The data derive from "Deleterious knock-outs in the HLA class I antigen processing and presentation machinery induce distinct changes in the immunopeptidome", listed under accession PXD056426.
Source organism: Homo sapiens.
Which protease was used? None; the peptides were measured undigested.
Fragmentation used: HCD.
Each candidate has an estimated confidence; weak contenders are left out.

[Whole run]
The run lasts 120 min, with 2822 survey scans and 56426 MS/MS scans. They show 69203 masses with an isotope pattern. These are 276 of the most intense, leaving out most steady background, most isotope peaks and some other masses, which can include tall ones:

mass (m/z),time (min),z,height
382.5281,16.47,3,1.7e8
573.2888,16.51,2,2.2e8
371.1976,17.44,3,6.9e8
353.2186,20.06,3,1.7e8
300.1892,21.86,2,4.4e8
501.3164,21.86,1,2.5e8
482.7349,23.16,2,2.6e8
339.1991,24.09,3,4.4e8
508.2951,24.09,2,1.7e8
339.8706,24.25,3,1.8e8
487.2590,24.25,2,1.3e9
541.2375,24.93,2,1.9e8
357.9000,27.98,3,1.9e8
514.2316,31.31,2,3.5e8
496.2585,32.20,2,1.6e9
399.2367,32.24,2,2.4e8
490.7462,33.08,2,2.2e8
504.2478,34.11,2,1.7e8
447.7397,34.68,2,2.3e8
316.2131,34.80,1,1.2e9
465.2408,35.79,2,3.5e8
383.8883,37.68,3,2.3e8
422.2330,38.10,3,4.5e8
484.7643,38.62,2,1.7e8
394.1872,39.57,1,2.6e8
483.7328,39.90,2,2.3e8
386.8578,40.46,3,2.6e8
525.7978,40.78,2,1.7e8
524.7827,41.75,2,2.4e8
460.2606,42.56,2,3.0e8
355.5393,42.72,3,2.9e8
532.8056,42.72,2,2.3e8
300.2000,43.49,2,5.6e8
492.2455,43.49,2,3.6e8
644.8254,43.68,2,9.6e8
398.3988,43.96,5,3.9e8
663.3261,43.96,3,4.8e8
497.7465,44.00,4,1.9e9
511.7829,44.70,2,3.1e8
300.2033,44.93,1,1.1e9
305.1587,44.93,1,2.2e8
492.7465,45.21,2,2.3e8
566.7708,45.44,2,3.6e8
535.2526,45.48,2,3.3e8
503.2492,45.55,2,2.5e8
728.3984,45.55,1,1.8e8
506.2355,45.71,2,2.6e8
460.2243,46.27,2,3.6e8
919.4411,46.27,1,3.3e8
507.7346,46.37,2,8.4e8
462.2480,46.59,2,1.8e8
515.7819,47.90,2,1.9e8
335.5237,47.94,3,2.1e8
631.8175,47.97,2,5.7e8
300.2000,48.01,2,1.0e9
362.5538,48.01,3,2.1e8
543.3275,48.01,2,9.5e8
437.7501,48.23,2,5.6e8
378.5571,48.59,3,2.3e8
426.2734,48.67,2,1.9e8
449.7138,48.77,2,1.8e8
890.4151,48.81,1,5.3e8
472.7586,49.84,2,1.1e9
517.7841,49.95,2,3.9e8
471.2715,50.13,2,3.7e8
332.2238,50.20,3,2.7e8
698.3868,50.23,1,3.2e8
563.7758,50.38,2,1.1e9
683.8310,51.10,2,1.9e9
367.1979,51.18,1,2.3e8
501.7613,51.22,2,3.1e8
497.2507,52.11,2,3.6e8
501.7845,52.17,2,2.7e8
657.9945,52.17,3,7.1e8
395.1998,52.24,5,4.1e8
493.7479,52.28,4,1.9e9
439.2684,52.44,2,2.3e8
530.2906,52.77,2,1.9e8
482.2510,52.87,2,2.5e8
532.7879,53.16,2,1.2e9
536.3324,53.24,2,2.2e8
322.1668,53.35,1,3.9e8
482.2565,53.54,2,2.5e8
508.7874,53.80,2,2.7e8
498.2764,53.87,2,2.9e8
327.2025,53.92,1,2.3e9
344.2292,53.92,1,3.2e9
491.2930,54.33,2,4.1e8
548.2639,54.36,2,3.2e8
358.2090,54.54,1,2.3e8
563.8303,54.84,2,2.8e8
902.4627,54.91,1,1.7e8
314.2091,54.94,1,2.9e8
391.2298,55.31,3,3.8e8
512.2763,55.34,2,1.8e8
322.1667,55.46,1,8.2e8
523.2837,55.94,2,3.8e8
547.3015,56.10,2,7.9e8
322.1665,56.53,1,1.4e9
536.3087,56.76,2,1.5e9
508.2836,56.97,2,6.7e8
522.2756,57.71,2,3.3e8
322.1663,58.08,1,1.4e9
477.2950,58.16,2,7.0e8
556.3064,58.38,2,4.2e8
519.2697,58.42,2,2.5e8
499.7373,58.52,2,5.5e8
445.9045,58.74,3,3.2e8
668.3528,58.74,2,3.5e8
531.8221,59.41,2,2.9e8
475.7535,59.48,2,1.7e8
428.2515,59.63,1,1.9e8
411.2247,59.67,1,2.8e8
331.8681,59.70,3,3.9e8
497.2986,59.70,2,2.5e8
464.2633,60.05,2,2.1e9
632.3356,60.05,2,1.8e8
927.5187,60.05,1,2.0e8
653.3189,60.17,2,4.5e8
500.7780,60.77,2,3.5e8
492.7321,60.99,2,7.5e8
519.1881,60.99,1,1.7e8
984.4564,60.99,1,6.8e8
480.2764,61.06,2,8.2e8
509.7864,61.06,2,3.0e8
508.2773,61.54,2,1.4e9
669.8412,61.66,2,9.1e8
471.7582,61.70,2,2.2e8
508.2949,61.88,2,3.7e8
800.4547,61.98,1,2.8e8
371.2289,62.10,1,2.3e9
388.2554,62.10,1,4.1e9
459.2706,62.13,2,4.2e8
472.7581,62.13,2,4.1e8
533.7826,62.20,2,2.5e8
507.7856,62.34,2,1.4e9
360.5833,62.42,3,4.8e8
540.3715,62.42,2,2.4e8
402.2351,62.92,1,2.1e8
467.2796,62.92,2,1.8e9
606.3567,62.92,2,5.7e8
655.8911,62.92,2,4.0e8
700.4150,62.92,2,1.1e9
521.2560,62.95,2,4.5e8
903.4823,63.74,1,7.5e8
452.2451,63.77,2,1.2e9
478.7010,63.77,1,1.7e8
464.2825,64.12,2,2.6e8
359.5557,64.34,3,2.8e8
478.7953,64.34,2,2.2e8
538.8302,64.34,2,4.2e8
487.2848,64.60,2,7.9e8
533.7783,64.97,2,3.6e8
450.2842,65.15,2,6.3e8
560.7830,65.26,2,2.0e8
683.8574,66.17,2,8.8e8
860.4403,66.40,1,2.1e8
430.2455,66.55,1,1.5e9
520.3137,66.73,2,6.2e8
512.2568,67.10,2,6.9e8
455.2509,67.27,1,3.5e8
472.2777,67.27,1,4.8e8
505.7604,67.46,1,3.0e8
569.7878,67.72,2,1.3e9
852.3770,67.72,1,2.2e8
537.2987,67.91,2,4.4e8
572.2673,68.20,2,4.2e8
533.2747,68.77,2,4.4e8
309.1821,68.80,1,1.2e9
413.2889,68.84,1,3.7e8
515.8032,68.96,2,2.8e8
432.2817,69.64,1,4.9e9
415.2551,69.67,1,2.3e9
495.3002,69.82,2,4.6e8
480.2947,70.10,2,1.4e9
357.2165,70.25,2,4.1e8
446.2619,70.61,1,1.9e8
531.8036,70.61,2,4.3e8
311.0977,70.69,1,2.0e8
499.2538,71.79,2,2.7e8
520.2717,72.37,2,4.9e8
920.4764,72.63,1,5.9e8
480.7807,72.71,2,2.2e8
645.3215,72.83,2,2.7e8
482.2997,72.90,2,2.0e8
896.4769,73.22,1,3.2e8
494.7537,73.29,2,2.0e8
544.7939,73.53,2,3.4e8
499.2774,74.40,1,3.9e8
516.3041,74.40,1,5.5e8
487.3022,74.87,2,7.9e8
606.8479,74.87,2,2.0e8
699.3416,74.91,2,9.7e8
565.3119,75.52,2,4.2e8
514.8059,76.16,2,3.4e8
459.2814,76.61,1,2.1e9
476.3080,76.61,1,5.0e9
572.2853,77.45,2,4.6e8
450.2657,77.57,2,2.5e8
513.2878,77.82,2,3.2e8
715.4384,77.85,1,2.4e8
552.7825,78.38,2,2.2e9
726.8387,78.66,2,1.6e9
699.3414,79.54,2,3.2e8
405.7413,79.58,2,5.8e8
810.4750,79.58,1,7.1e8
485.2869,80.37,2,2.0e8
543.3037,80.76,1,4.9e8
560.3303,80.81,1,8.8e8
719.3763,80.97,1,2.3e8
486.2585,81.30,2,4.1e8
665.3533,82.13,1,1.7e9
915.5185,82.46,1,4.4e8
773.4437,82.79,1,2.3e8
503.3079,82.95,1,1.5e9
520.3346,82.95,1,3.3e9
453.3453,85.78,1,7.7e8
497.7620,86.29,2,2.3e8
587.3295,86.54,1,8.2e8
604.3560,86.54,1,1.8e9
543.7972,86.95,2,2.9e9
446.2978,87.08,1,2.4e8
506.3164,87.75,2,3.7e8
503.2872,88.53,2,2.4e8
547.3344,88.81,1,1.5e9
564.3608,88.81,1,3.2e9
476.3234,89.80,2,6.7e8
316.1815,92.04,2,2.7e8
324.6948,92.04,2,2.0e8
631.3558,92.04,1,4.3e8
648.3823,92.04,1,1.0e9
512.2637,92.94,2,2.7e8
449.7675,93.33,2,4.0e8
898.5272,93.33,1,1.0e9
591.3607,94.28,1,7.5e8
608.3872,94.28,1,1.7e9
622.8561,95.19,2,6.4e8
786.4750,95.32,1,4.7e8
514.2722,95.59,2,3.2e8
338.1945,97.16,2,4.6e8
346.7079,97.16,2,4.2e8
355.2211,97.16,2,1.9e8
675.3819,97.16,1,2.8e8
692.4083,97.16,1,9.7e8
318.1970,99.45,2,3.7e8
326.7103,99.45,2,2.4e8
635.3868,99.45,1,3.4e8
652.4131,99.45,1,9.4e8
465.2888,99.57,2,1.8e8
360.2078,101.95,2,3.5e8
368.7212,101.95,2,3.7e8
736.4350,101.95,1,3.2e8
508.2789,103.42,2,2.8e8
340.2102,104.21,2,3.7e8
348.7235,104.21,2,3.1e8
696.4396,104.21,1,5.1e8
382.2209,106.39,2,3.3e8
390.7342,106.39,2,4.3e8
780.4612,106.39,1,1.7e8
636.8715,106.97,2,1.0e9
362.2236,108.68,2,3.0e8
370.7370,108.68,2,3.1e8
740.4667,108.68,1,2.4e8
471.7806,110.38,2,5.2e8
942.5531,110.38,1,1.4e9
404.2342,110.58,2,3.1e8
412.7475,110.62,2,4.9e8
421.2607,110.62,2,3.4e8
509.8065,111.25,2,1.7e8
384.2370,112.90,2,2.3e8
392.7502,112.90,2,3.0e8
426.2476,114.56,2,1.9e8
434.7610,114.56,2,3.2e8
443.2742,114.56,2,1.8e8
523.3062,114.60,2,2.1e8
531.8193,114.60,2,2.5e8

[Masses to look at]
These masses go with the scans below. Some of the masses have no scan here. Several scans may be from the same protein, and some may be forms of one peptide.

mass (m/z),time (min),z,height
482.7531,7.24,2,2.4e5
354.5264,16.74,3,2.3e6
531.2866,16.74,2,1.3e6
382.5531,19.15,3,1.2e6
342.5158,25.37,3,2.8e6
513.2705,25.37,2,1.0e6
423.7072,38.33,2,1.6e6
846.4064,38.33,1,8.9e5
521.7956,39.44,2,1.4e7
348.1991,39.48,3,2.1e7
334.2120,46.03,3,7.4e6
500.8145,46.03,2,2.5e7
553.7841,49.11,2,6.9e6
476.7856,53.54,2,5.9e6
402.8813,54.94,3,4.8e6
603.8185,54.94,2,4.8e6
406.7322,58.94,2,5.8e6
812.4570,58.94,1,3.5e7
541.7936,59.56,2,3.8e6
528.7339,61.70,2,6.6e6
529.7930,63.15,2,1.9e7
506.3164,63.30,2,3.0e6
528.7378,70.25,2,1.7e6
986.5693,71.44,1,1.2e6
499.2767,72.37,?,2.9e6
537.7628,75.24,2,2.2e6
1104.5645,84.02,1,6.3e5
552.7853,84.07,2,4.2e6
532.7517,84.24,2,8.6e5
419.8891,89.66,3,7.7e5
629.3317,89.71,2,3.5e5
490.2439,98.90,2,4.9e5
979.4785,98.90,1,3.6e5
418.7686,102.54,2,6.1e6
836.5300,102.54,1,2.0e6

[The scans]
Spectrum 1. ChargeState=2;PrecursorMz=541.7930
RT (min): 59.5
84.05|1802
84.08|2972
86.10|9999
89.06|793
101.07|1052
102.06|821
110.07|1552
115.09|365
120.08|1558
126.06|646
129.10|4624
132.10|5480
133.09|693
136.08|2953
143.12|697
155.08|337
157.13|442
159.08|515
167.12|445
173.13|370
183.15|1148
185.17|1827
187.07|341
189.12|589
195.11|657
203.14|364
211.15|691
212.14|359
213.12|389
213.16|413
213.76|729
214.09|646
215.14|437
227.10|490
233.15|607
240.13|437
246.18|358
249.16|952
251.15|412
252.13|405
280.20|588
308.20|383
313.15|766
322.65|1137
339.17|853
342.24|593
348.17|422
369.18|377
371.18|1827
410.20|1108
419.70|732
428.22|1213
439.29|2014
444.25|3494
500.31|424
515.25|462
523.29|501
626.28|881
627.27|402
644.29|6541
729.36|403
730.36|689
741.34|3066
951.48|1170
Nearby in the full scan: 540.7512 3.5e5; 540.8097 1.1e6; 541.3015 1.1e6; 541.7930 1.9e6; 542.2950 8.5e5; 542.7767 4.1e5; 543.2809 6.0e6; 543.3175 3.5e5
Leading candidate: KEEQEPPIL
Confidence: 99%
Lower-ranked matches: none
Source protein: Histone-lysine N-methyltransferase ASH1L (ASH1L, Q9NR48)
Peak assignments: Imm-L/I = 86.10 | b5 = 644.29 | y1 = 132.10 | b6 = 741.34 | Imm-K-NH3 = 84.08 | y4 = 439.29 | b6(2+) = 371.18 | Imm-E-H2O = 84.05 | b8 = 951.48 | int. PI-CO = 183.15 | b5(2+) = 322.65 | Imm-Q = 101.07 | b5-H2O = 626.28 | Imm-E = 102.06 | b7(2+) = 419.70 | int. PI = 211.15 | int. PP = 195.11 | y3 = 342.24 | int. EP = 227.10 | b4 = 515.25 | int. PP-CO = 167.12 | b2-H2O = 240.13 | b5-NH3 = 627.27 | int. PPI = 308.20 | b3-H2O = 369.18

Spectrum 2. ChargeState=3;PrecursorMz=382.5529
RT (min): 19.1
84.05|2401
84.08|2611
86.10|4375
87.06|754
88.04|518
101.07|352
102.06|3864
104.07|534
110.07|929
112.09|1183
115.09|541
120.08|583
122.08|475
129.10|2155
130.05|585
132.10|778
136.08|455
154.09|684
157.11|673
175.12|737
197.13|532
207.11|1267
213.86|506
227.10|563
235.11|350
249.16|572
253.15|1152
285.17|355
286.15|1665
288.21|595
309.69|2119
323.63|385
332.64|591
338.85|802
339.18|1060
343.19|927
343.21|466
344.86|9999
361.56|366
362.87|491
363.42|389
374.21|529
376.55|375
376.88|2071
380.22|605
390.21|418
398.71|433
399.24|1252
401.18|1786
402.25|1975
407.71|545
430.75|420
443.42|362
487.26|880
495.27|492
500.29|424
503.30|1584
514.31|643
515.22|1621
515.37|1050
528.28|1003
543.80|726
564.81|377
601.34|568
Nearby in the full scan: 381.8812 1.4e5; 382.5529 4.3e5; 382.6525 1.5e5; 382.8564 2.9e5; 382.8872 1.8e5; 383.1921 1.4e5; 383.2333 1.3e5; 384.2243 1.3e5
Leading candidate: RELESSRRL
Confidence: 99%
Lower-ranked matches: none
Source protein: Coiled-coil domain-containing protein 22 (CCDC22, O60826)
Peak assignments: Imm-L/I = 86.10 | Imm-E = 102.06 | Imm-E-H2O = 84.05 | y5(2+) = 309.69 | p-NH3(3+) = 376.88 | b2 = 286.15 | b3 = 399.24 | Imm-R-NH3 = 112.09 | b4 = 528.28 | y1 = 132.10 | y4-NH3 = 514.31 | y2 = 288.21 | y5-NH3 = 601.34 | y6(2+) = 374.21 | y8(2+) = 495.27 | a4 = 500.29 | y7(2+) = 430.75 | p-H2O(3+) = 376.55

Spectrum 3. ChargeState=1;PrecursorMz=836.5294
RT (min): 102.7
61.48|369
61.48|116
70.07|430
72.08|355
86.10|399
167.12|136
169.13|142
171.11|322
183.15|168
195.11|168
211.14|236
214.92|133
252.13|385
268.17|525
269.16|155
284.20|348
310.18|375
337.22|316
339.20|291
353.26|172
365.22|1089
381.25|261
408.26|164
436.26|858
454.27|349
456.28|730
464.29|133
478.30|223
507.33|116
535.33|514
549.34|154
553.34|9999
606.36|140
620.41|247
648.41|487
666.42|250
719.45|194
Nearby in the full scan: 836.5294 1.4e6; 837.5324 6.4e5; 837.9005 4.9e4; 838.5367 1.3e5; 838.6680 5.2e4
Leading candidate: VALPPGLAV
Confidence: 98%
Lower-ranked matches: none
Source protein: MMS19 nucleotide excision repair protein homolog (MMS19, Q96T76)
Peak assignments: y6 = 553.34 | int. LPPG = 365.22 | int. PPGLA = 436.26 | y5 = 456.28 | int. PGL = 268.17 | b6 = 535.33 | b7 = 648.41 | Imm-P = 70.07 | Imm-L/I = 86.10 | int. PPG = 252.13 | Imm-V = 72.08 | b3 = 284.20 | b2 = 171.11 | int. PGLA = 339.20 | b4 = 381.25 | y7 = 666.42 | a7 = 620.41 | int. LP = 211.14 | b5 = 478.30 | b8 = 719.45 | a4 = 353.26 | int. PP = 195.11 | int. LP-CO = 183.15 | int. PP-CO = 167.12 | a6 = 507.33

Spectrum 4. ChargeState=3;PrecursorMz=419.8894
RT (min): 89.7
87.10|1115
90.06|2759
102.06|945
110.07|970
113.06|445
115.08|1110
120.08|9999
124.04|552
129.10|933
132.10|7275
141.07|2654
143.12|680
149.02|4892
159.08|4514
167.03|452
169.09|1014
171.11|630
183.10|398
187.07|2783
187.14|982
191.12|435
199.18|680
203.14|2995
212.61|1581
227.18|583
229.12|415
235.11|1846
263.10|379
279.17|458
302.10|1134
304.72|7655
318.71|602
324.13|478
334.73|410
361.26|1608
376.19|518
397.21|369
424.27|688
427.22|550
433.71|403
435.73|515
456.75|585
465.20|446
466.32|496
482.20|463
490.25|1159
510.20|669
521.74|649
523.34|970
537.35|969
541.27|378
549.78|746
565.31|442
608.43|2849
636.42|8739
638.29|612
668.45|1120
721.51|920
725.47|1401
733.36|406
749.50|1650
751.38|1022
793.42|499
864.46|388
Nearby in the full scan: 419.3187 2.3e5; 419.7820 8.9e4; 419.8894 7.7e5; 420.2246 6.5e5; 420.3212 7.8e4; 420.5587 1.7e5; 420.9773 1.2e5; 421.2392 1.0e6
Leading candidate: GEDAHKLIDFL
Confidence: 99%
Lower-ranked matches: none
Source protein: Translation initiation factor eIF2 assembly protein (CDC123, O75794)
Peak assignments: Imm-F = 120.08 | y1 = 132.10 | a2 = 159.08 | b2 = 187.07 | b9(2+) = 490.25 | b3 = 302.10 | b7 = 751.38 | Imm-H = 110.07 | Imm-E = 102.06 | b5 = 510.20 | b6 = 638.29 | b7(2+) = 376.19 | int. DAH = 324.13 | a5 = 482.20 | y2 = 279.17 | b7-H2O = 733.36 | b8 = 864.46

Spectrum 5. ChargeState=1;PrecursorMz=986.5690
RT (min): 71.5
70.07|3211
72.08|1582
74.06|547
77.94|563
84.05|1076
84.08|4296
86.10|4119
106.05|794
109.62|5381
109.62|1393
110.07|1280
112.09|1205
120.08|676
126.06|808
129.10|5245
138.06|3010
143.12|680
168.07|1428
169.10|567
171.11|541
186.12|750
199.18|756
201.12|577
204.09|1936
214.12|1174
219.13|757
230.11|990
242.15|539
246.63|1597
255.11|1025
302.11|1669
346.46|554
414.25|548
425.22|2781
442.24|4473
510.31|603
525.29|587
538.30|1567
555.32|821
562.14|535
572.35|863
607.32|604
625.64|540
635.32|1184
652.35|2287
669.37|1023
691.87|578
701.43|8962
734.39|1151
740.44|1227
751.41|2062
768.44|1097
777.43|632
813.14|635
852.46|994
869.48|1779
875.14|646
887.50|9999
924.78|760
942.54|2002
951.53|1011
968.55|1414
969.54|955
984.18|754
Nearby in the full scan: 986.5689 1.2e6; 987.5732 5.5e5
Leading candidate: GLDRLNVTV
Confidence: 99%
Lower-ranked matches: none
Source protein: Hexokinase-1 (HK1, P19367)
Peak assignments: y6 = 701.43 | b4 = 442.24 | Imm-L/I = 86.10 | b4-NH3 = 425.22 | b6-NH3 = 652.35 | b7-NH3 = 751.41 | b8 = 869.48 | Imm-V = 72.08 | b5-NH3 = 538.30 | p-H2O = 968.55 | a7 = 740.44 | Imm-R-NH3 = 112.09 | b7 = 768.44 | b6 = 669.37 | b8-NH3 = 852.46 | p-NH3 = 969.54 | b5 = 555.32 | y2 = 219.13 | a2 = 143.12 | y2-H2O = 201.12 | a4 = 414.25 | Imm-T = 74.06 | b2 = 171.11

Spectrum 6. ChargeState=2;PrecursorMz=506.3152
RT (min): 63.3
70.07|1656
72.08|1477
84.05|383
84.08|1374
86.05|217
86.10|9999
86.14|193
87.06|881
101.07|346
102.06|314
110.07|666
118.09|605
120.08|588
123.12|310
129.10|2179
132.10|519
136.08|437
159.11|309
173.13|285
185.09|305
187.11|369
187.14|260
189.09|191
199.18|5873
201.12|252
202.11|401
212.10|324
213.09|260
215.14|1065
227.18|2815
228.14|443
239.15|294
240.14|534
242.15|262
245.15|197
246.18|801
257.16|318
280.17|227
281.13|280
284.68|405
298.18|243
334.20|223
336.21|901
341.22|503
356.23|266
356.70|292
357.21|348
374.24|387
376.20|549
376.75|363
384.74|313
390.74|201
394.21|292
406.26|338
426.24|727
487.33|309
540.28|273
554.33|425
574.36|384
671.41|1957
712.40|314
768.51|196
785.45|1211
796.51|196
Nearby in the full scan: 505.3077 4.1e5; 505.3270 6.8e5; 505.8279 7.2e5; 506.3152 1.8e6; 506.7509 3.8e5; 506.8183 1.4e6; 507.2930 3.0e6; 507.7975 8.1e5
Leading candidate: LLNPSLQKV
Confidence: 99%
Lower-ranked matches: none
Source protein: Exportin-5 (XPO5, Q9HAV4)
Peak assignments: Imm-L/I = 86.10 | a2 = 199.18 | b2 = 227.18 | y6 = 671.41 | Imm-P = 70.07 | Imm-V = 72.08 | Imm-K-NH3 = 84.08 | y7 = 785.45 | y6(2+) = 336.21 | Imm-N = 87.06 | y2 = 246.18 | int. PSLQ = 426.24 | y1 = 118.09 | b3 = 341.22 | int. LN = 228.14 | int. PSLQK = 554.33 | y3 = 374.24 | y5 = 574.36 | Imm-Q-NH3 = 84.05 | y3-NH3 = 357.21 | Imm-Q = 101.07 | int. NP = 212.10 | int. QK = 257.16 | y4 = 487.33 | int. PS = 185.09 | int. SL-CO = 173.13 | y3-H2O = 356.23 | int. LQ = 242.15 | int. SL = 201.12 | int. PSL = 298.18 | int. PSL-H2O = 280.17

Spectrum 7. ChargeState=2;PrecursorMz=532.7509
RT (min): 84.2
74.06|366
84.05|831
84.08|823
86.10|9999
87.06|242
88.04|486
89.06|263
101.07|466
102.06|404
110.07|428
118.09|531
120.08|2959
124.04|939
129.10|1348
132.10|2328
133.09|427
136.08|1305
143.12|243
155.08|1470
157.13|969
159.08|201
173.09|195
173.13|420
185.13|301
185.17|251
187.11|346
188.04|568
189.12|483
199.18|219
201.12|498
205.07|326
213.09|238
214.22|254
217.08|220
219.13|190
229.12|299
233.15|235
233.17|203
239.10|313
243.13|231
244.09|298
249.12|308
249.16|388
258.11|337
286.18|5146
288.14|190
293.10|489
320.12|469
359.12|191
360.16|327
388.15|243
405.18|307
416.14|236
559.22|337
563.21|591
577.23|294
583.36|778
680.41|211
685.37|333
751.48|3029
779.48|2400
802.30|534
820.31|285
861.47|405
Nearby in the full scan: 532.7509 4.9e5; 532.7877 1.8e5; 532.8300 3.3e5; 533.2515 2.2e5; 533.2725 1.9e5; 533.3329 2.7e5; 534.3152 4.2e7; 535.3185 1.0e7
Leading candidate: QEFGDQDLL
Confidence: 50%
Lower-ranked matches: QEFGDQDIL, probability 50%
Source protein: CUGBP Elav-like family member 1 (CELF1, Q92879) (or a close relative)
Peak assignments for the first candidate: Imm-L/I = 86.10 | Imm-F = 120.08 | y1 = 132.10 | Imm-E-H2O = 84.05 | b7-H2O = 802.30 | Imm-D = 88.04 | int. FGD = 320.12 | a1 = 101.07 | Imm-E = 102.06 | b2 = 258.11 | b5-H2O = 559.22 | b3 = 405.18 | b5 = 577.23 | b7 = 820.31 | b3-NH3 = 388.15 | int. GDQD = 416.14 | int. DQD = 359.12

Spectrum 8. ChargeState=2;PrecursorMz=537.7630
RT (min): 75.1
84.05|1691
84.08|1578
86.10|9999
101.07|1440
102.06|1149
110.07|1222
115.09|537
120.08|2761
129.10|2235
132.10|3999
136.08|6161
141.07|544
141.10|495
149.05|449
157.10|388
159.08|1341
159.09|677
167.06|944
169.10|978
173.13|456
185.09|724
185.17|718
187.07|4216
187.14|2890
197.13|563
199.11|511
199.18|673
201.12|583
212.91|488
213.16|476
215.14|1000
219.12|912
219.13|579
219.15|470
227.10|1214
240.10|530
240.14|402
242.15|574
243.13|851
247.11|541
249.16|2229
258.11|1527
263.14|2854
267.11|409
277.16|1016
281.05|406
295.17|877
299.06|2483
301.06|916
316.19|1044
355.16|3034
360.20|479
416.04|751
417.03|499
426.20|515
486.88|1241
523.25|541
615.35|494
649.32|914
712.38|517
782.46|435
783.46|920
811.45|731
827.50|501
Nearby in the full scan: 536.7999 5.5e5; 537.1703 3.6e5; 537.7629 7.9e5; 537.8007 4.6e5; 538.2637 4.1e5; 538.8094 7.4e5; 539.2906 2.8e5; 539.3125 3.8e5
Leading candidate: GEAPAPEQYL
Confidence: 99%
Lower-ranked matches: none
Source protein: Mevalonate kinase (MVK, Q03426)
Peak assignments: Imm-L/I = 86.10 | Imm-Y = 136.08 | b2 = 187.07 | y1 = 132.10 | b4 = 355.16 | Imm-E-H2O = 84.05 | b3 = 258.11 | Imm-Q = 101.07 | a2 = 159.08 | int. PE = 227.10 | Imm-E = 102.06 | y2-H2O = 277.16 | int. AP = 169.10 | y5 = 649.32 | y2 = 295.17 | b6 = 523.25 | b3-H2O = 240.10 | b5 = 426.20 | int. PE-CO = 199.11 | int. AP-CO = 141.10 | int. APA = 240.14

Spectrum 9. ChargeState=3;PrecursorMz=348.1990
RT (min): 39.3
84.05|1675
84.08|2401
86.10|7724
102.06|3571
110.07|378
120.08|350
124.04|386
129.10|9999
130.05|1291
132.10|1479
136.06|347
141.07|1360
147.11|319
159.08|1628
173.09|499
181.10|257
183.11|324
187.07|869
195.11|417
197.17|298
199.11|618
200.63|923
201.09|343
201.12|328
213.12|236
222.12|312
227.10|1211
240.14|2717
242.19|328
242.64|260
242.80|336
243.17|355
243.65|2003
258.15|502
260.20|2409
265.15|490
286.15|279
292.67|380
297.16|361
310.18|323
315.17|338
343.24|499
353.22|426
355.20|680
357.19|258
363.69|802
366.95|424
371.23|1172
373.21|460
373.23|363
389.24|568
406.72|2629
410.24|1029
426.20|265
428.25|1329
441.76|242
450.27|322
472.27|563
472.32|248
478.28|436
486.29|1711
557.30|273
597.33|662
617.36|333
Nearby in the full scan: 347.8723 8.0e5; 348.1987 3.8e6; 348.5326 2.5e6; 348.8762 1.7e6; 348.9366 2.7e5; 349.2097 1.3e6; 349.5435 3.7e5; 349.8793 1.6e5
Leading candidate: GEKLEPEKL
Confidence: 99%
Lower-ranked matches: none
Source protein: Activity-dependent neuroprotector homeobox protein 2 (ADNP2, Q6IQ32)
Peak assignments: Imm-L/I = 86.10 | Imm-E = 102.06 | y2 = 260.20 | Imm-K-NH3 = 84.08 | y4(2+) = 243.65 | y4 = 486.29 | Imm-E-H2O = 84.05 | a2 = 159.08 | y1 = 132.10 | b4 = 428.25 | y3-H2O = 371.23 | b4-H2O = 410.24 | b2 = 187.07 | int. PEK = 355.20 | y5-H2O = 597.33 | y3 = 389.24 | b3-H2O = 297.16 | y2-NH3 = 243.17 | b3 = 315.17 | y2-H2O = 242.19 | b5 = 557.30

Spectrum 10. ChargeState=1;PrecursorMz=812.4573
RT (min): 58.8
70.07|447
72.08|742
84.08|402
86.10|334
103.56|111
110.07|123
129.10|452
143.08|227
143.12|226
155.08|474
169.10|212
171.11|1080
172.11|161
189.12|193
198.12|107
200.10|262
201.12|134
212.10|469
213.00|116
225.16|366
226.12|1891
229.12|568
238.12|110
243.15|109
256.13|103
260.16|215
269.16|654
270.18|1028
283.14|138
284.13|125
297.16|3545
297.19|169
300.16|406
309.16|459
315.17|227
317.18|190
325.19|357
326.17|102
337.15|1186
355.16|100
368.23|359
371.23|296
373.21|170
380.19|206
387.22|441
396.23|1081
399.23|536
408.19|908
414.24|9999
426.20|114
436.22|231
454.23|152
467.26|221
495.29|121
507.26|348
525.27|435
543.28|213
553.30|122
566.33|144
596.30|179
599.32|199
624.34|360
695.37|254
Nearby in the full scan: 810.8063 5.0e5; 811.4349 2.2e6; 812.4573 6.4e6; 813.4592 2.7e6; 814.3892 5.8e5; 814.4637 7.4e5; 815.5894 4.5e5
Leading candidate: VAVEPGAAV
Confidence: 99%
Lower-ranked matches: none
Source protein: Large ribosomal subunit protein bL36m (MRPL36, Q9P0J6)
Peak assignments: y5 = 414.24 | int. PGAA = 297.16 | int. PGA = 226.12 | b2 = 171.11 | b3 = 270.18 | Imm-V = 72.08 | int. VE = 229.12 | b4 = 399.23 | int. PG = 155.08 | Imm-P = 70.07 | y6-H2O = 525.27 | int. AVE = 300.16 | b7 = 624.34 | a4 = 371.23 | int. GAA = 200.10 | b8 = 695.37 | int. AA = 143.08 | a2 = 143.12 | y3 = 260.16 | y6 = 543.28 | y2 = 189.12 | y4 = 317.18 | int. VE-CO = 201.12 | int. EPG = 284.13 | b6 = 553.30 | int. VEP = 326.17 | int. EPGA = 355.16

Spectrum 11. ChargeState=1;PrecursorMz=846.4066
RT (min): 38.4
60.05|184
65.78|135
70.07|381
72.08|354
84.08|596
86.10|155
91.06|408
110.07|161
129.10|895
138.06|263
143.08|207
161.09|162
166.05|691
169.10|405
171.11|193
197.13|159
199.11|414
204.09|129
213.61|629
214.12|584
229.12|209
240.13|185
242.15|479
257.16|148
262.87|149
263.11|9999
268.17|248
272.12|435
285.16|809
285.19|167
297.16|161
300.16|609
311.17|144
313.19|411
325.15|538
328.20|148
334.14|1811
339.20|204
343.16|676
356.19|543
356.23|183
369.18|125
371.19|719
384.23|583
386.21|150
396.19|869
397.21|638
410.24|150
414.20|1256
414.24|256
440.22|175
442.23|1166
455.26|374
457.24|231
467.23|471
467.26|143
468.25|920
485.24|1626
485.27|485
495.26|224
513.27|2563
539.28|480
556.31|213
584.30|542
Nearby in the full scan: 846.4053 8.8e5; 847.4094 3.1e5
Leading candidate: AAVEAAAPM(+15.99)
Confidence: 99%
Lower-ranked matches: none
Source protein: MMS19 nucleotide excision repair protein homolog (MMS19, Q96T76)
Peak assignments: y2 = 263.11 | b6 = 513.27 | y3 = 334.14 | b5 = 442.23 | b4 = 371.19 | y1 = 166.05 | int. EAAA = 343.16 | int. AVE = 300.16 | int. AAA = 214.12 | b7 = 584.30 | a6 = 485.27 | b3 = 242.15 | int. EAA = 272.12 | y2-CH4SO = 199.11 | int. AP = 169.10 | Imm-P = 70.07 | Imm-V = 72.08 | a5 = 414.24 | b6-H2O = 495.26 | a7 = 556.31 | int. VE = 229.12 | b2 = 143.08 | int. AV = 171.11 | int. AAP = 240.13 | int. AAAP = 311.17

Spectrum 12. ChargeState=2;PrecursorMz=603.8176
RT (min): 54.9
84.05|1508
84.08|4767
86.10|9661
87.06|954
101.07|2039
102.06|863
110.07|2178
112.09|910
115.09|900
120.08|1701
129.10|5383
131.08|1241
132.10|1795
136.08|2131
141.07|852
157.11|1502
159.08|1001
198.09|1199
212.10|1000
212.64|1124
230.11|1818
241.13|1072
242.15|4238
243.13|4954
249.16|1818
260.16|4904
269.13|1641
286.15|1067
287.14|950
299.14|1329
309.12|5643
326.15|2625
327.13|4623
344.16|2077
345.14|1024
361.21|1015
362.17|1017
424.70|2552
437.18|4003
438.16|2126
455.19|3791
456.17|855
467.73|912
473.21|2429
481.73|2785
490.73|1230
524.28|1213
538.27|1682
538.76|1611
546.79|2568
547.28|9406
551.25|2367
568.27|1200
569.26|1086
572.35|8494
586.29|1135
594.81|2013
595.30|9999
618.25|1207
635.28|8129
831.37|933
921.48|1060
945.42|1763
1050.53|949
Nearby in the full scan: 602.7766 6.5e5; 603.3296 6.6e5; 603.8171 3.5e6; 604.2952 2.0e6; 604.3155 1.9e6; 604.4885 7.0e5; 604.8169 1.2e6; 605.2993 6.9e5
Leading candidate: RESFDGRNIL
Confidence: 99%
Lower-ranked matches: none
Source protein: Activating signal cointegrator 1 complex subunit 1 (ASCC1, Q8N9N2)
Peak assignments: p-NH3(2+) = 595.30 | Imm-L/I = 86.10 | y5 = 572.35 | b5 = 635.28 | b8(2+) = 481.73 | b7(2+) = 424.70 | b8-NH3(2+) = 473.21 | p-H2O(2+) = 594.81 | y1 = 132.10 | b8-NH3 = 945.42 | Imm-F = 120.08 | b9(2+) = 538.27 | b2-NH3 = 269.13 | Imm-E-H2O = 84.05 | b5-NH3 = 618.25 | b2 = 286.15 | y8 = 921.48 | Imm-N = 87.06 | y9 = 1050.53 | b7-NH3 = 831.37 | Imm-R-NH3 = 112.09 | Imm-E = 102.06

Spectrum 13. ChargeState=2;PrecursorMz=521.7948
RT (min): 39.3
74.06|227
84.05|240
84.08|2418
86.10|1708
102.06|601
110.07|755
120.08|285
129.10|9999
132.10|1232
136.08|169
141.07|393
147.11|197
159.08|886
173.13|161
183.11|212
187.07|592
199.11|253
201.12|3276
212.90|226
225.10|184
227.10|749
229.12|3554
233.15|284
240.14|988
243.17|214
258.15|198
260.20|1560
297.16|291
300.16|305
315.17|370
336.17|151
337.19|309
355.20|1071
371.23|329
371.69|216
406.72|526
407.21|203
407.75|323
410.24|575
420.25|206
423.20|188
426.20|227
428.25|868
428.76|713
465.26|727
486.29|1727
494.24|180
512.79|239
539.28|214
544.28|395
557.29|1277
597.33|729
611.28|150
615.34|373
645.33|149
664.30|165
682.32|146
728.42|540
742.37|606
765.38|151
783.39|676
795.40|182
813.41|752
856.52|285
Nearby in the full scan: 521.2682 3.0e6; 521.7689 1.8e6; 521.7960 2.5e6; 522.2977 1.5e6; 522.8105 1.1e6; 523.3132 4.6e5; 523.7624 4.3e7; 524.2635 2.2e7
The same neutral mass as scan 9, at another charge and at about the same time. Shared peaks include that scan's b2, b3, b4, b5, y1, y2 and y4.
Leading candidate: GEKLEPEKL
Confidence: 99%
Lower-ranked matches: none
Source protein: Activity-dependent neuroprotector homeobox protein 2 (ADNP2, Q6IQ32)
Peak assignments: Imm-K-NH3 = 84.08 | y4 = 486.29 | Imm-L/I = 86.10 | y2 = 260.20 | b5 = 557.29 | y1 = 132.10 | int. PEK = 355.20 | a2 = 159.08 | b4 = 428.25 | y5-H2O = 597.33 | y7(2+) = 428.76 | b7 = 783.39 | Imm-E = 102.06 | b2 = 187.07 | b4-H2O = 410.24 | y6 = 728.42 | y5 = 615.34 | b3 = 315.17 | y3-H2O = 371.23 | int. PEK-H2O = 337.19 | b3-H2O = 297.16 | y7 = 856.52 | Imm-E-H2O = 84.05 | p-H2O(2+) = 512.79 | y2-NH3 = 243.17 | b5-H2O = 539.28 | y7-NH3(2+) = 420.25 | b7-H2O = 765.38

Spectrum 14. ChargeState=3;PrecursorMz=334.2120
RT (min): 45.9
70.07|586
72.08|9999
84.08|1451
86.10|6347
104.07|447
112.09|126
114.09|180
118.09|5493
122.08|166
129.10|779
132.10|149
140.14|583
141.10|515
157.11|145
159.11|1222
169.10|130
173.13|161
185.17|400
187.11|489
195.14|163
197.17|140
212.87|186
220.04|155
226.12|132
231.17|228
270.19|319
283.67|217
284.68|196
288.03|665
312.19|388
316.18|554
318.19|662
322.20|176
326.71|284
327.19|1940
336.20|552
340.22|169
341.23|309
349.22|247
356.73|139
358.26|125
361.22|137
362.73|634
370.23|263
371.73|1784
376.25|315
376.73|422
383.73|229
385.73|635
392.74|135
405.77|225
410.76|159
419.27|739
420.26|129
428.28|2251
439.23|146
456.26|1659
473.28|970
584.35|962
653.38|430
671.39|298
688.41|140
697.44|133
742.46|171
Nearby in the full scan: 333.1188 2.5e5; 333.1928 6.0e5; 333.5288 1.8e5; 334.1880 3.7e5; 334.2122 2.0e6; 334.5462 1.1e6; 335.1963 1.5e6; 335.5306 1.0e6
Leading candidate: RLADKSVLV
Confidence: 99%
Lower-ranked matches: none
Source protein: Condensin complex subunit 1 (NCAPD2, Q15021)
Peak assignments: Imm-V = 72.08 | Imm-L/I = 86.10 | y1 = 118.09 | b6-H2O(2+) = 327.19 | b4 = 456.26 | Imm-K-NH3 = 84.08 | int. SV-CO = 159.11 | b5 = 584.35 | b7(2+) = 385.73 | b6(2+) = 336.20 | int. SV = 187.11 | b6-H2O = 653.38 | b7-H2O(2+) = 376.73 | b2 = 270.19 | b3 = 341.23 | b6 = 671.39 | y2 = 231.17 | b5-H2O(2+) = 283.67 | b4-NH3 = 439.23 | int. SV-H2O = 169.10 | Imm-R-NH3 = 112.09

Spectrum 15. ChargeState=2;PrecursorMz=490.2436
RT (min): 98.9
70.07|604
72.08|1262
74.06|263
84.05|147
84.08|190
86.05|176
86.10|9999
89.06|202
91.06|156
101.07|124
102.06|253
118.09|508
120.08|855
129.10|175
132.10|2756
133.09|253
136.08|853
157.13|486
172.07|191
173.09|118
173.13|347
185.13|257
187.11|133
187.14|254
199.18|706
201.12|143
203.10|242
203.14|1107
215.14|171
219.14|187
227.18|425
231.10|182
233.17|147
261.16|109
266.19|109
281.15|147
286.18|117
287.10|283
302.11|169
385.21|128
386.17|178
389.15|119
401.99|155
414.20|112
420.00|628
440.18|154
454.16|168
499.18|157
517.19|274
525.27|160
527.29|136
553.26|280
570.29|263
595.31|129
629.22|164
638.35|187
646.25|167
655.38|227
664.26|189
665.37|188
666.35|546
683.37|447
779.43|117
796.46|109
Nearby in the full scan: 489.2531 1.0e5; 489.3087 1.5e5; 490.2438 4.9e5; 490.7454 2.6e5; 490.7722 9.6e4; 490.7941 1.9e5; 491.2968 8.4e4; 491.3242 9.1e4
Leading candidate: TENGDFLAL
Confidence: 99%
Lower-ranked matches: none
Source protein: Hexokinase-1 (HK1, P19367)
Peak assignments: Imm-L/I = 86.10 | y1 = 132.10 | y2 = 203.14 | Imm-F = 120.08 | int. NGD = 287.10 | b5 = 517.19 | a1 = 74.06 | y2-H2O = 185.13 | Imm-E = 102.06 | a2 = 203.10 | int. NG = 172.07 | b6 = 664.26 | b2 = 231.10 | b6-H2O = 646.25 | b5-H2O = 499.18 | int. FL-CO = 233.17 | Imm-E-H2O = 84.05 | int. FL = 261.16

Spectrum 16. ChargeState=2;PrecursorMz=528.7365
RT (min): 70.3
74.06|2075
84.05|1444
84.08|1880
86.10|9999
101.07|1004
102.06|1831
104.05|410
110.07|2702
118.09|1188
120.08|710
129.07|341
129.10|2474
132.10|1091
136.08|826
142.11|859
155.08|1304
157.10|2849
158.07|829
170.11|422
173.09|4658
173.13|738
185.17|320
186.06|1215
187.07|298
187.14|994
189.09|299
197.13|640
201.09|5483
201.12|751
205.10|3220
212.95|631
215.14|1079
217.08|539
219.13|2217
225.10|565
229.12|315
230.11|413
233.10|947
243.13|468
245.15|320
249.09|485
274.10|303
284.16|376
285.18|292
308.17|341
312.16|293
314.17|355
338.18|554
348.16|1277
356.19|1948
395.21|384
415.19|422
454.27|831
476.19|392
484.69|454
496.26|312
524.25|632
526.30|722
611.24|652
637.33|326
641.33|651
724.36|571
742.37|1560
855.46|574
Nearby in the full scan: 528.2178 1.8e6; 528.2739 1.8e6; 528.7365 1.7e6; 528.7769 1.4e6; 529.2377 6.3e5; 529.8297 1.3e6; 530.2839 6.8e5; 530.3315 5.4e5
Leading candidate: TMEDTLM(+15.99)TV
Confidence: 50%
Lower-ranked matches: TM(+15.99)EDTLMTV, probability 40%
Source protein: Arfaptin-2 (ARFIP2, P53365)
Peak assignments for the first candidate: Imm-L/I = 86.10 | a2 = 205.10 | y2 = 219.13 | a1 = 74.06 | Imm-E = 102.06 | Imm-E-H2O = 84.05 | y3-H2O = 348.16 | y1 = 118.09 | b2 = 233.10 | y2-H2O = 201.12 | Imm-M = 104.05

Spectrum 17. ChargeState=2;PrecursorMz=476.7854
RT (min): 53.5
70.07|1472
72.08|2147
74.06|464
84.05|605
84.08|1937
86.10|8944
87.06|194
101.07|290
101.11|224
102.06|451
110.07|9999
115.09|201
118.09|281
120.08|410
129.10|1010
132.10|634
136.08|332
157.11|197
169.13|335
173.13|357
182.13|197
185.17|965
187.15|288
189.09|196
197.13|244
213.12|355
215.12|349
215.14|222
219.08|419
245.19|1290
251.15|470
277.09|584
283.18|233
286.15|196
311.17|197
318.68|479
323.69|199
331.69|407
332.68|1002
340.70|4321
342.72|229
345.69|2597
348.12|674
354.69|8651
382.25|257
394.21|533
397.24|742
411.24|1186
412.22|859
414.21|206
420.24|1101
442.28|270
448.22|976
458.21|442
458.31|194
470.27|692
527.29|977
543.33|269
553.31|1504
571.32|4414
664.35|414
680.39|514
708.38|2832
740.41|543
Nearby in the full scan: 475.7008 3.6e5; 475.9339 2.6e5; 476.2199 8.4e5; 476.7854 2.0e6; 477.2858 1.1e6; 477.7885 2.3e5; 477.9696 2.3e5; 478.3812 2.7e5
Leading candidate: REAITHLL
Confidence: 95%
Lower-ranked matches: none
Source protein: Condensin complex subunit 1 (NCAPD2, Q15021)
Peak assignments: Imm-H = 110.07 | Imm-L/I = 86.10 | b6(2+) = 354.69 | b5 = 571.32 | b6 = 708.38 | b6-H2O(2+) = 345.69 | b5-H2O = 553.31 | y2 = 245.19 | b7(2+) = 411.24 | b4 = 470.27 | y1 = 132.10 | Imm-E-H2O = 84.05 | a6 = 680.39 | int. HL = 251.15 | Imm-T = 74.06 | Imm-E = 102.06 | int. IT-CO = 187.15 | a4 = 442.28 | a5 = 543.33 | y3 = 382.25 | int. IT-H2O = 197.13 | int. IT = 215.14 | b2 = 286.15

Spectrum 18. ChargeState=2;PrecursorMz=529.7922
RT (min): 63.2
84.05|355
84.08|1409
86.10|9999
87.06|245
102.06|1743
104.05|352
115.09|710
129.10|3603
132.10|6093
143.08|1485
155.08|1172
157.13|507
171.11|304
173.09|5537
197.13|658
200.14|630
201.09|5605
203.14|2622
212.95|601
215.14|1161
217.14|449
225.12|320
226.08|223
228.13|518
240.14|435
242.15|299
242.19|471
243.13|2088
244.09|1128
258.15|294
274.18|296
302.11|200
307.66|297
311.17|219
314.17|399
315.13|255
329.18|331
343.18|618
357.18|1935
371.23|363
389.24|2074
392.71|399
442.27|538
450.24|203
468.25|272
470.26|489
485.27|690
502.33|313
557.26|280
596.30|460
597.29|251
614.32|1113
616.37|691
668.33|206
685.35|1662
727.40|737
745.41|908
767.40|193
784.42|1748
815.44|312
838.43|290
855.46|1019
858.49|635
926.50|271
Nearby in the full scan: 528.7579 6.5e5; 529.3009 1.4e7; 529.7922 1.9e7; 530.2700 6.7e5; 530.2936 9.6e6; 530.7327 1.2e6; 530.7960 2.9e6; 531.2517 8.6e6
Leading candidate: AEIENIKEL
Confidence: 99%
Lower-ranked matches: none
Source protein: Intraflagellar transport-associated protein (IFTAP, Q86VG3)
Peak assignments: Imm-L/I = 86.10 | y1 = 132.10 | b2 = 201.09 | a2 = 173.09 | y2-H2O = 243.13 | y3 = 389.24 | int. IEN = 357.18 | Imm-E = 102.06 | Imm-K-NH3 = 84.08 | int. EN = 244.09 | y6 = 745.41 | y6-H2O = 727.40 | y5 = 616.37 | int. ENIK = 485.27 | y7 = 858.49 | int. NI-CO = 200.14 | int. NI = 228.13 | int. IENI = 470.26 | int. IK = 242.19 | int. KE-H2O = 240.14 | b3 = 314.17 | y3-H2O = 371.23 | Imm-E-H2O = 84.05 | y4 = 502.33 | int. KE = 258.15 | b5 = 557.26 | Imm-N = 87.06 | int. EN-H2O = 226.08

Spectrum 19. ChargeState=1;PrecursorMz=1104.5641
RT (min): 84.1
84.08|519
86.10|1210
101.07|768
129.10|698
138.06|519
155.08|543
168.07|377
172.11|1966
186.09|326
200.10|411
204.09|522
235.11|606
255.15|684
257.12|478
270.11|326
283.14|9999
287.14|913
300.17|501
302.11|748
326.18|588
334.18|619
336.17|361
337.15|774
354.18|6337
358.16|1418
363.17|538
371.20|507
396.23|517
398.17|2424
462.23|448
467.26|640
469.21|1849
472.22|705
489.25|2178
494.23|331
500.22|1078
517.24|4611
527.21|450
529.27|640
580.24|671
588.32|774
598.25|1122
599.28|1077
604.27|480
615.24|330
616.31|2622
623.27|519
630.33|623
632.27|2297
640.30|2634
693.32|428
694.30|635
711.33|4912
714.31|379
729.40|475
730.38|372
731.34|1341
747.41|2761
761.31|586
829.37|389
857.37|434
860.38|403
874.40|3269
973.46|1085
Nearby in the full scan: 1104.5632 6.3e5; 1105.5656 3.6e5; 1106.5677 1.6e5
Leading candidate: IEDPGQAYVL
Confidence: 99%
Lower-ranked matches: none
Source protein: Tyrosine-protein phosphatase non-receptor type 13 (PTPN13, Q12923)
Peak assignments: int. PGQ = 283.14 | int. PGQA = 354.18 | b7 = 711.33 | int. PGQAY = 517.24 | b8 = 874.40 | y7 = 747.41 | b6 = 640.30 | int. PGQAYV = 616.31 | int. DPGQ = 398.17 | b3 = 358.16 | Imm-L/I = 86.10 | b9 = 973.46 | Imm-Q = 101.07 | b7-NH3 = 694.30 | int. AYV = 334.18 | int. QAY = 363.17 | b6-NH3 = 623.27 | int. GQA = 257.12 | int. QAYV = 462.23 | b8-NH3 = 857.37 | b7-H2O = 693.32 | y7-NH3 = 730.38 | b5-H2O = 494.23 | int. DPG = 270.11

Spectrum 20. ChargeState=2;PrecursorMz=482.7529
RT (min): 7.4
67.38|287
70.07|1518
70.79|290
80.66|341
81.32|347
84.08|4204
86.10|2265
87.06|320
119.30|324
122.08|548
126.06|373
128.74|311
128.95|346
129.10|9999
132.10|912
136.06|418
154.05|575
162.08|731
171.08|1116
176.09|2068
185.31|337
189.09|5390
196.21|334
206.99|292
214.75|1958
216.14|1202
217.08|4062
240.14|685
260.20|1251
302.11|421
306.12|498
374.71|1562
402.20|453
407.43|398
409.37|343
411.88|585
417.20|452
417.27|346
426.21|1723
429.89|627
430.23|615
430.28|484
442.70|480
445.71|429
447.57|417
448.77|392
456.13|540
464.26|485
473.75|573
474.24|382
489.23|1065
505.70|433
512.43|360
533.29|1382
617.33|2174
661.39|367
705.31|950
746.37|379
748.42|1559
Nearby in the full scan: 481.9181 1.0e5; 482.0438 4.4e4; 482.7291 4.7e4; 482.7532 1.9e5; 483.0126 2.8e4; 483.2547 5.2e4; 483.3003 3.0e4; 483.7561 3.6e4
Leading candidate: SESKSGEKL
Confidence: 99%
Lower-ranked matches: none
Source protein: Activity-dependent neuroprotector homeobox protein 2 (ADNP2, Q6IQ32)
Peak assignments: a2 = 189.09 | Imm-K-NH3 = 84.08 | b2 = 217.08 | Imm-L/I = 86.10 | y7(2+) = 374.71 | y7 = 748.42 | y5 = 533.29 | y2 = 260.20 | b7 = 705.31 | y1 = 132.10 | y8-H2O(2+) = 430.23 | p-H2O(2+) = 473.75 | int. KSGE = 402.20 | b8(2+) = 417.20 | p-NH3(2+) = 474.24 | y6 = 661.39

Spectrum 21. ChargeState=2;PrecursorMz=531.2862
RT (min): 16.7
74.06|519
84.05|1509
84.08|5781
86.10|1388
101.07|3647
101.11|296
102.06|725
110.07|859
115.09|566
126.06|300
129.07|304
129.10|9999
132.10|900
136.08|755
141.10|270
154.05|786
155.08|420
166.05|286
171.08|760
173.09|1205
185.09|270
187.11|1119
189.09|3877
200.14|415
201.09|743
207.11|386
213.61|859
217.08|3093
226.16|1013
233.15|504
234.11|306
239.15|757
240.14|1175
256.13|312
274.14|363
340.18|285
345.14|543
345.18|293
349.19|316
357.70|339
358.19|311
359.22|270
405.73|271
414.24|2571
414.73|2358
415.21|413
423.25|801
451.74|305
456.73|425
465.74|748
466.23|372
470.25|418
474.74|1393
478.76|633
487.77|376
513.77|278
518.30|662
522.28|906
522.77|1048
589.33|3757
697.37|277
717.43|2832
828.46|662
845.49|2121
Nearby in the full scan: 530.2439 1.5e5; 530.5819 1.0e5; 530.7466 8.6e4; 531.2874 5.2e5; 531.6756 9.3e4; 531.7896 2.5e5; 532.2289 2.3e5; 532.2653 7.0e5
Leading candidate: SEQKARETL
Confidence: 99%
Lower-ranked matches: none
Source protein: Glutamine--tRNA ligase (QARS1, P47897)
Peak assignments: Imm-K-NH3 = 84.08 | a2 = 189.09 | y5 = 589.33 | Imm-Q = 101.07 | b2 = 217.08 | y6 = 717.43 | y7-H2O(2+) = 414.24 | y7-NH3(2+) = 414.73 | y7 = 845.49 | Imm-E-H2O = 84.05 | Imm-L/I = 86.10 | p-NH3(2+) = 522.77 | p-H2O(2+) = 522.28 | y1 = 132.10 | y7(2+) = 423.25 | b8(2+) = 465.74 | Imm-E = 102.06 | y7-NH3 = 828.46 | y4 = 518.30 | y8-H2O(2+) = 478.76 | b3 = 345.14 | Imm-T = 74.06 | y2 = 233.15 | b8-H2O(2+) = 456.73 | int. KA = 200.14 | b7(2+) = 415.21 | y8(2+) = 487.77 | Imm-K = 101.11 | y6(2+) = 359.22

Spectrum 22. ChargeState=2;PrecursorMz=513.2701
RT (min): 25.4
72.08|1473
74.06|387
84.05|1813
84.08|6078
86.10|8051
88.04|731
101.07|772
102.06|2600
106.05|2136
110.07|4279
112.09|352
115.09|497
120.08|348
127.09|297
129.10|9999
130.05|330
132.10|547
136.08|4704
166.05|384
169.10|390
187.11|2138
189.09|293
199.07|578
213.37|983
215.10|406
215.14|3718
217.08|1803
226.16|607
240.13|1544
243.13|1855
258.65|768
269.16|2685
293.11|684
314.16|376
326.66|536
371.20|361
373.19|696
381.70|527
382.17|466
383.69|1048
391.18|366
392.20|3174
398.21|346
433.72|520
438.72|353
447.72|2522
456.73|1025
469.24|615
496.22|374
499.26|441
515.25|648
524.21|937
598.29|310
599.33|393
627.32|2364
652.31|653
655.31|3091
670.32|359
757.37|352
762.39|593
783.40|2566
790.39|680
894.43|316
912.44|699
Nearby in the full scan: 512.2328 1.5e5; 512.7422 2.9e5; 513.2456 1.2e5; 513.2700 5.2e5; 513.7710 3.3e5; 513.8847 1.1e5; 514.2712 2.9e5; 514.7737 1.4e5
Leading candidate: IEKGEAEHL
Confidence: 99%
Lower-ranked matches: none
Source protein: Testis-expressed protein 10 (TEX10, Q9NXF1)
Peak assignments: Imm-L/I = 86.10 | Imm-K-NH3 = 84.08 | Imm-H = 110.07 | a2 = 215.14 | y7(2+) = 392.20 | y6 = 655.31 | y2 = 269.16 | Imm-E = 102.06 | y7 = 783.40 | b8(2+) = 447.72 | b2 = 243.13 | Imm-E-H2O = 84.05 | y7-NH3(2+) = 383.69 | y8(2+) = 456.73 | y8 = 912.44 | y4 = 469.24 | y1 = 132.10 | b8-H2O(2+) = 438.72 | b7 = 757.37 | y3 = 398.21 | b8 = 894.43 | y5 = 598.29

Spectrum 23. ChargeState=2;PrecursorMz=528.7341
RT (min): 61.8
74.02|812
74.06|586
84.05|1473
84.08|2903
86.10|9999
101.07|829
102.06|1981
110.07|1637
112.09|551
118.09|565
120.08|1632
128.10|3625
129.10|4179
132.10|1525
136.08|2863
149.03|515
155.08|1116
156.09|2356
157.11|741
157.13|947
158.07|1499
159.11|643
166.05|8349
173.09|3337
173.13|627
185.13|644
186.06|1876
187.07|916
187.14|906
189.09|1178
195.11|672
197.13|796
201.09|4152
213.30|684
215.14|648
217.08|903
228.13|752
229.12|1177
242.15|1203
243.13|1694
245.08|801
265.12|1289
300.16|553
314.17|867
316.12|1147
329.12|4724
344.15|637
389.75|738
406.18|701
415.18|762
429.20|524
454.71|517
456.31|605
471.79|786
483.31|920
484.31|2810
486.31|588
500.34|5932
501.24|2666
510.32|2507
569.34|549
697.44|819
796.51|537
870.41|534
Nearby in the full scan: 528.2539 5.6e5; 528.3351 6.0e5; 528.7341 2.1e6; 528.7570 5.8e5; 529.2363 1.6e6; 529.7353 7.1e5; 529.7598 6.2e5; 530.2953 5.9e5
Leading candidate: AEIADEVYM(+15.99)
Confidence: 70%
Lower-ranked matches: LDAELDAYM(+15.99), probability 5%
Source protein: Zinc finger X-chromosomal protein (ZFX, P17010) (or a close relative), if the peptide is right
Peak assignments for the first candidate: Imm-L/I = 86.10 | y1 = 166.05 | y2 = 329.12 | b2 = 201.09 | a2 = 173.09 | Imm-Y = 136.08 | Imm-E = 102.06 | Imm-E-H2O = 84.05 | y2-CH4SO = 265.12 | int. ADE = 316.12 | b3 = 314.17 | int. ADEV = 415.18 | int. DEV = 344.15 | int. IAD = 300.16 | int. EIAD = 429.20

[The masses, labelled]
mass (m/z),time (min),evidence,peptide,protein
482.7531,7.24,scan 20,SESKSGEKL,ADNP2
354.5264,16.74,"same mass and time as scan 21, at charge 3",SEQKARETL,QARS1
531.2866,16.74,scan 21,SEQKARETL,QARS1
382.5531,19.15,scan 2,RELESSRRL,CCDC22
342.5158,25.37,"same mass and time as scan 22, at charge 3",IEKGEAEHL,TEX10
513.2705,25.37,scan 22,IEKGEAEHL,TEX10
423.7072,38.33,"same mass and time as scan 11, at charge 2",AAVEAAAPM(+15.99),MMS19
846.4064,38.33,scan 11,AAVEAAAPM(+15.99),MMS19
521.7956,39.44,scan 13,GEKLEPEKL,ADNP2
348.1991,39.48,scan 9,GEKLEPEKL,ADNP2
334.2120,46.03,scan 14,RLADKSVLV,NCAPD2
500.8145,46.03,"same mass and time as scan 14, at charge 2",RLADKSVLV,NCAPD2
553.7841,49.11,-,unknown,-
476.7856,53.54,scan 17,REAITHLL,NCAPD2
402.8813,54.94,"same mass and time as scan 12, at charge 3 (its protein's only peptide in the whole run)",RESFDGRNIL,ASCC1 (rests on one peptide)
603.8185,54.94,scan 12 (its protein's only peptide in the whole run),RESFDGRNIL,ASCC1 (rests on one peptide)
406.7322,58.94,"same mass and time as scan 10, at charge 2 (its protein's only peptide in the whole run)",VAVEPGAAV,MRPL36 (rests on one peptide)
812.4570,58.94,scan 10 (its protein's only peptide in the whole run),VAVEPGAAV,MRPL36 (rests on one peptide)
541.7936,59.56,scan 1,KEEQEPPIL,ASH1L
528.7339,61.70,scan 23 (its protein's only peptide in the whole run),AEIADEVYM(+15.99) (uncertain),"ZFX (or a close relative), if the peptide is right (rests on one peptide)"
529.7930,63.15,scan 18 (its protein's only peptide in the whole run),AEIENIKEL,IFTAP (rests on one peptide)
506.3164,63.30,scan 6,LLNPSLQKV,XPO5
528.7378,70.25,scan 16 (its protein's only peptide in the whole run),TMEDTLM(+15.99)TV (site uncertain),ARFIP2 (rests on one peptide)
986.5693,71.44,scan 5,GLDRLNVTV,HK1
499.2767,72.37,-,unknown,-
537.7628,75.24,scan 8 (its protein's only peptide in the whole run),GEAPAPEQYL,MVK (rests on one peptide)
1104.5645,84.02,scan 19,IEDPGQAYVL,PTPN13
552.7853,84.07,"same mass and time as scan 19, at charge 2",IEDPGQAYVL,PTPN13
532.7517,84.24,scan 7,QEFGDQDLL (I or L uncertain),CELF1 (or a close relative)
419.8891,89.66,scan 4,GEDAHKLIDFL,CDC123
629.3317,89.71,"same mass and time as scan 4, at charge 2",GEDAHKLIDFL,CDC123
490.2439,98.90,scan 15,TENGDFLAL,HK1
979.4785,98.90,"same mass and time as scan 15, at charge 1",TENGDFLAL,HK1
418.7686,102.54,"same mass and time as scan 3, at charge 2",VALPPGLAV,MMS19
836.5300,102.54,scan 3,VALPPGLAV,MMS19

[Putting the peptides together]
- Scans 3 and 11: 2 peptides of MMS19 nucleotide excision repair protein homolog (MMS19, Q96T76). These scans cover residues 5-13 and 120-128 of its 1030 residues.
- Scans 5 and 15: 2 peptides of Hexokinase-1 (HK1, P19367). These scans cover residues 523-531 and 850-858 of its 917 residues.
- Scans 9, 13 and 20: 2 peptides of Activity-dependent neuroprotector homeobox protein 2 (ADNP2, Q6IQ32). These scans cover residues 719-732 of its 1131 residues.
- Scans 14 and 17: 2 peptides of Condensin complex subunit 1 (NCAPD2, Q15021). These scans cover residues 220-227 and 412-420 of its 1401 residues.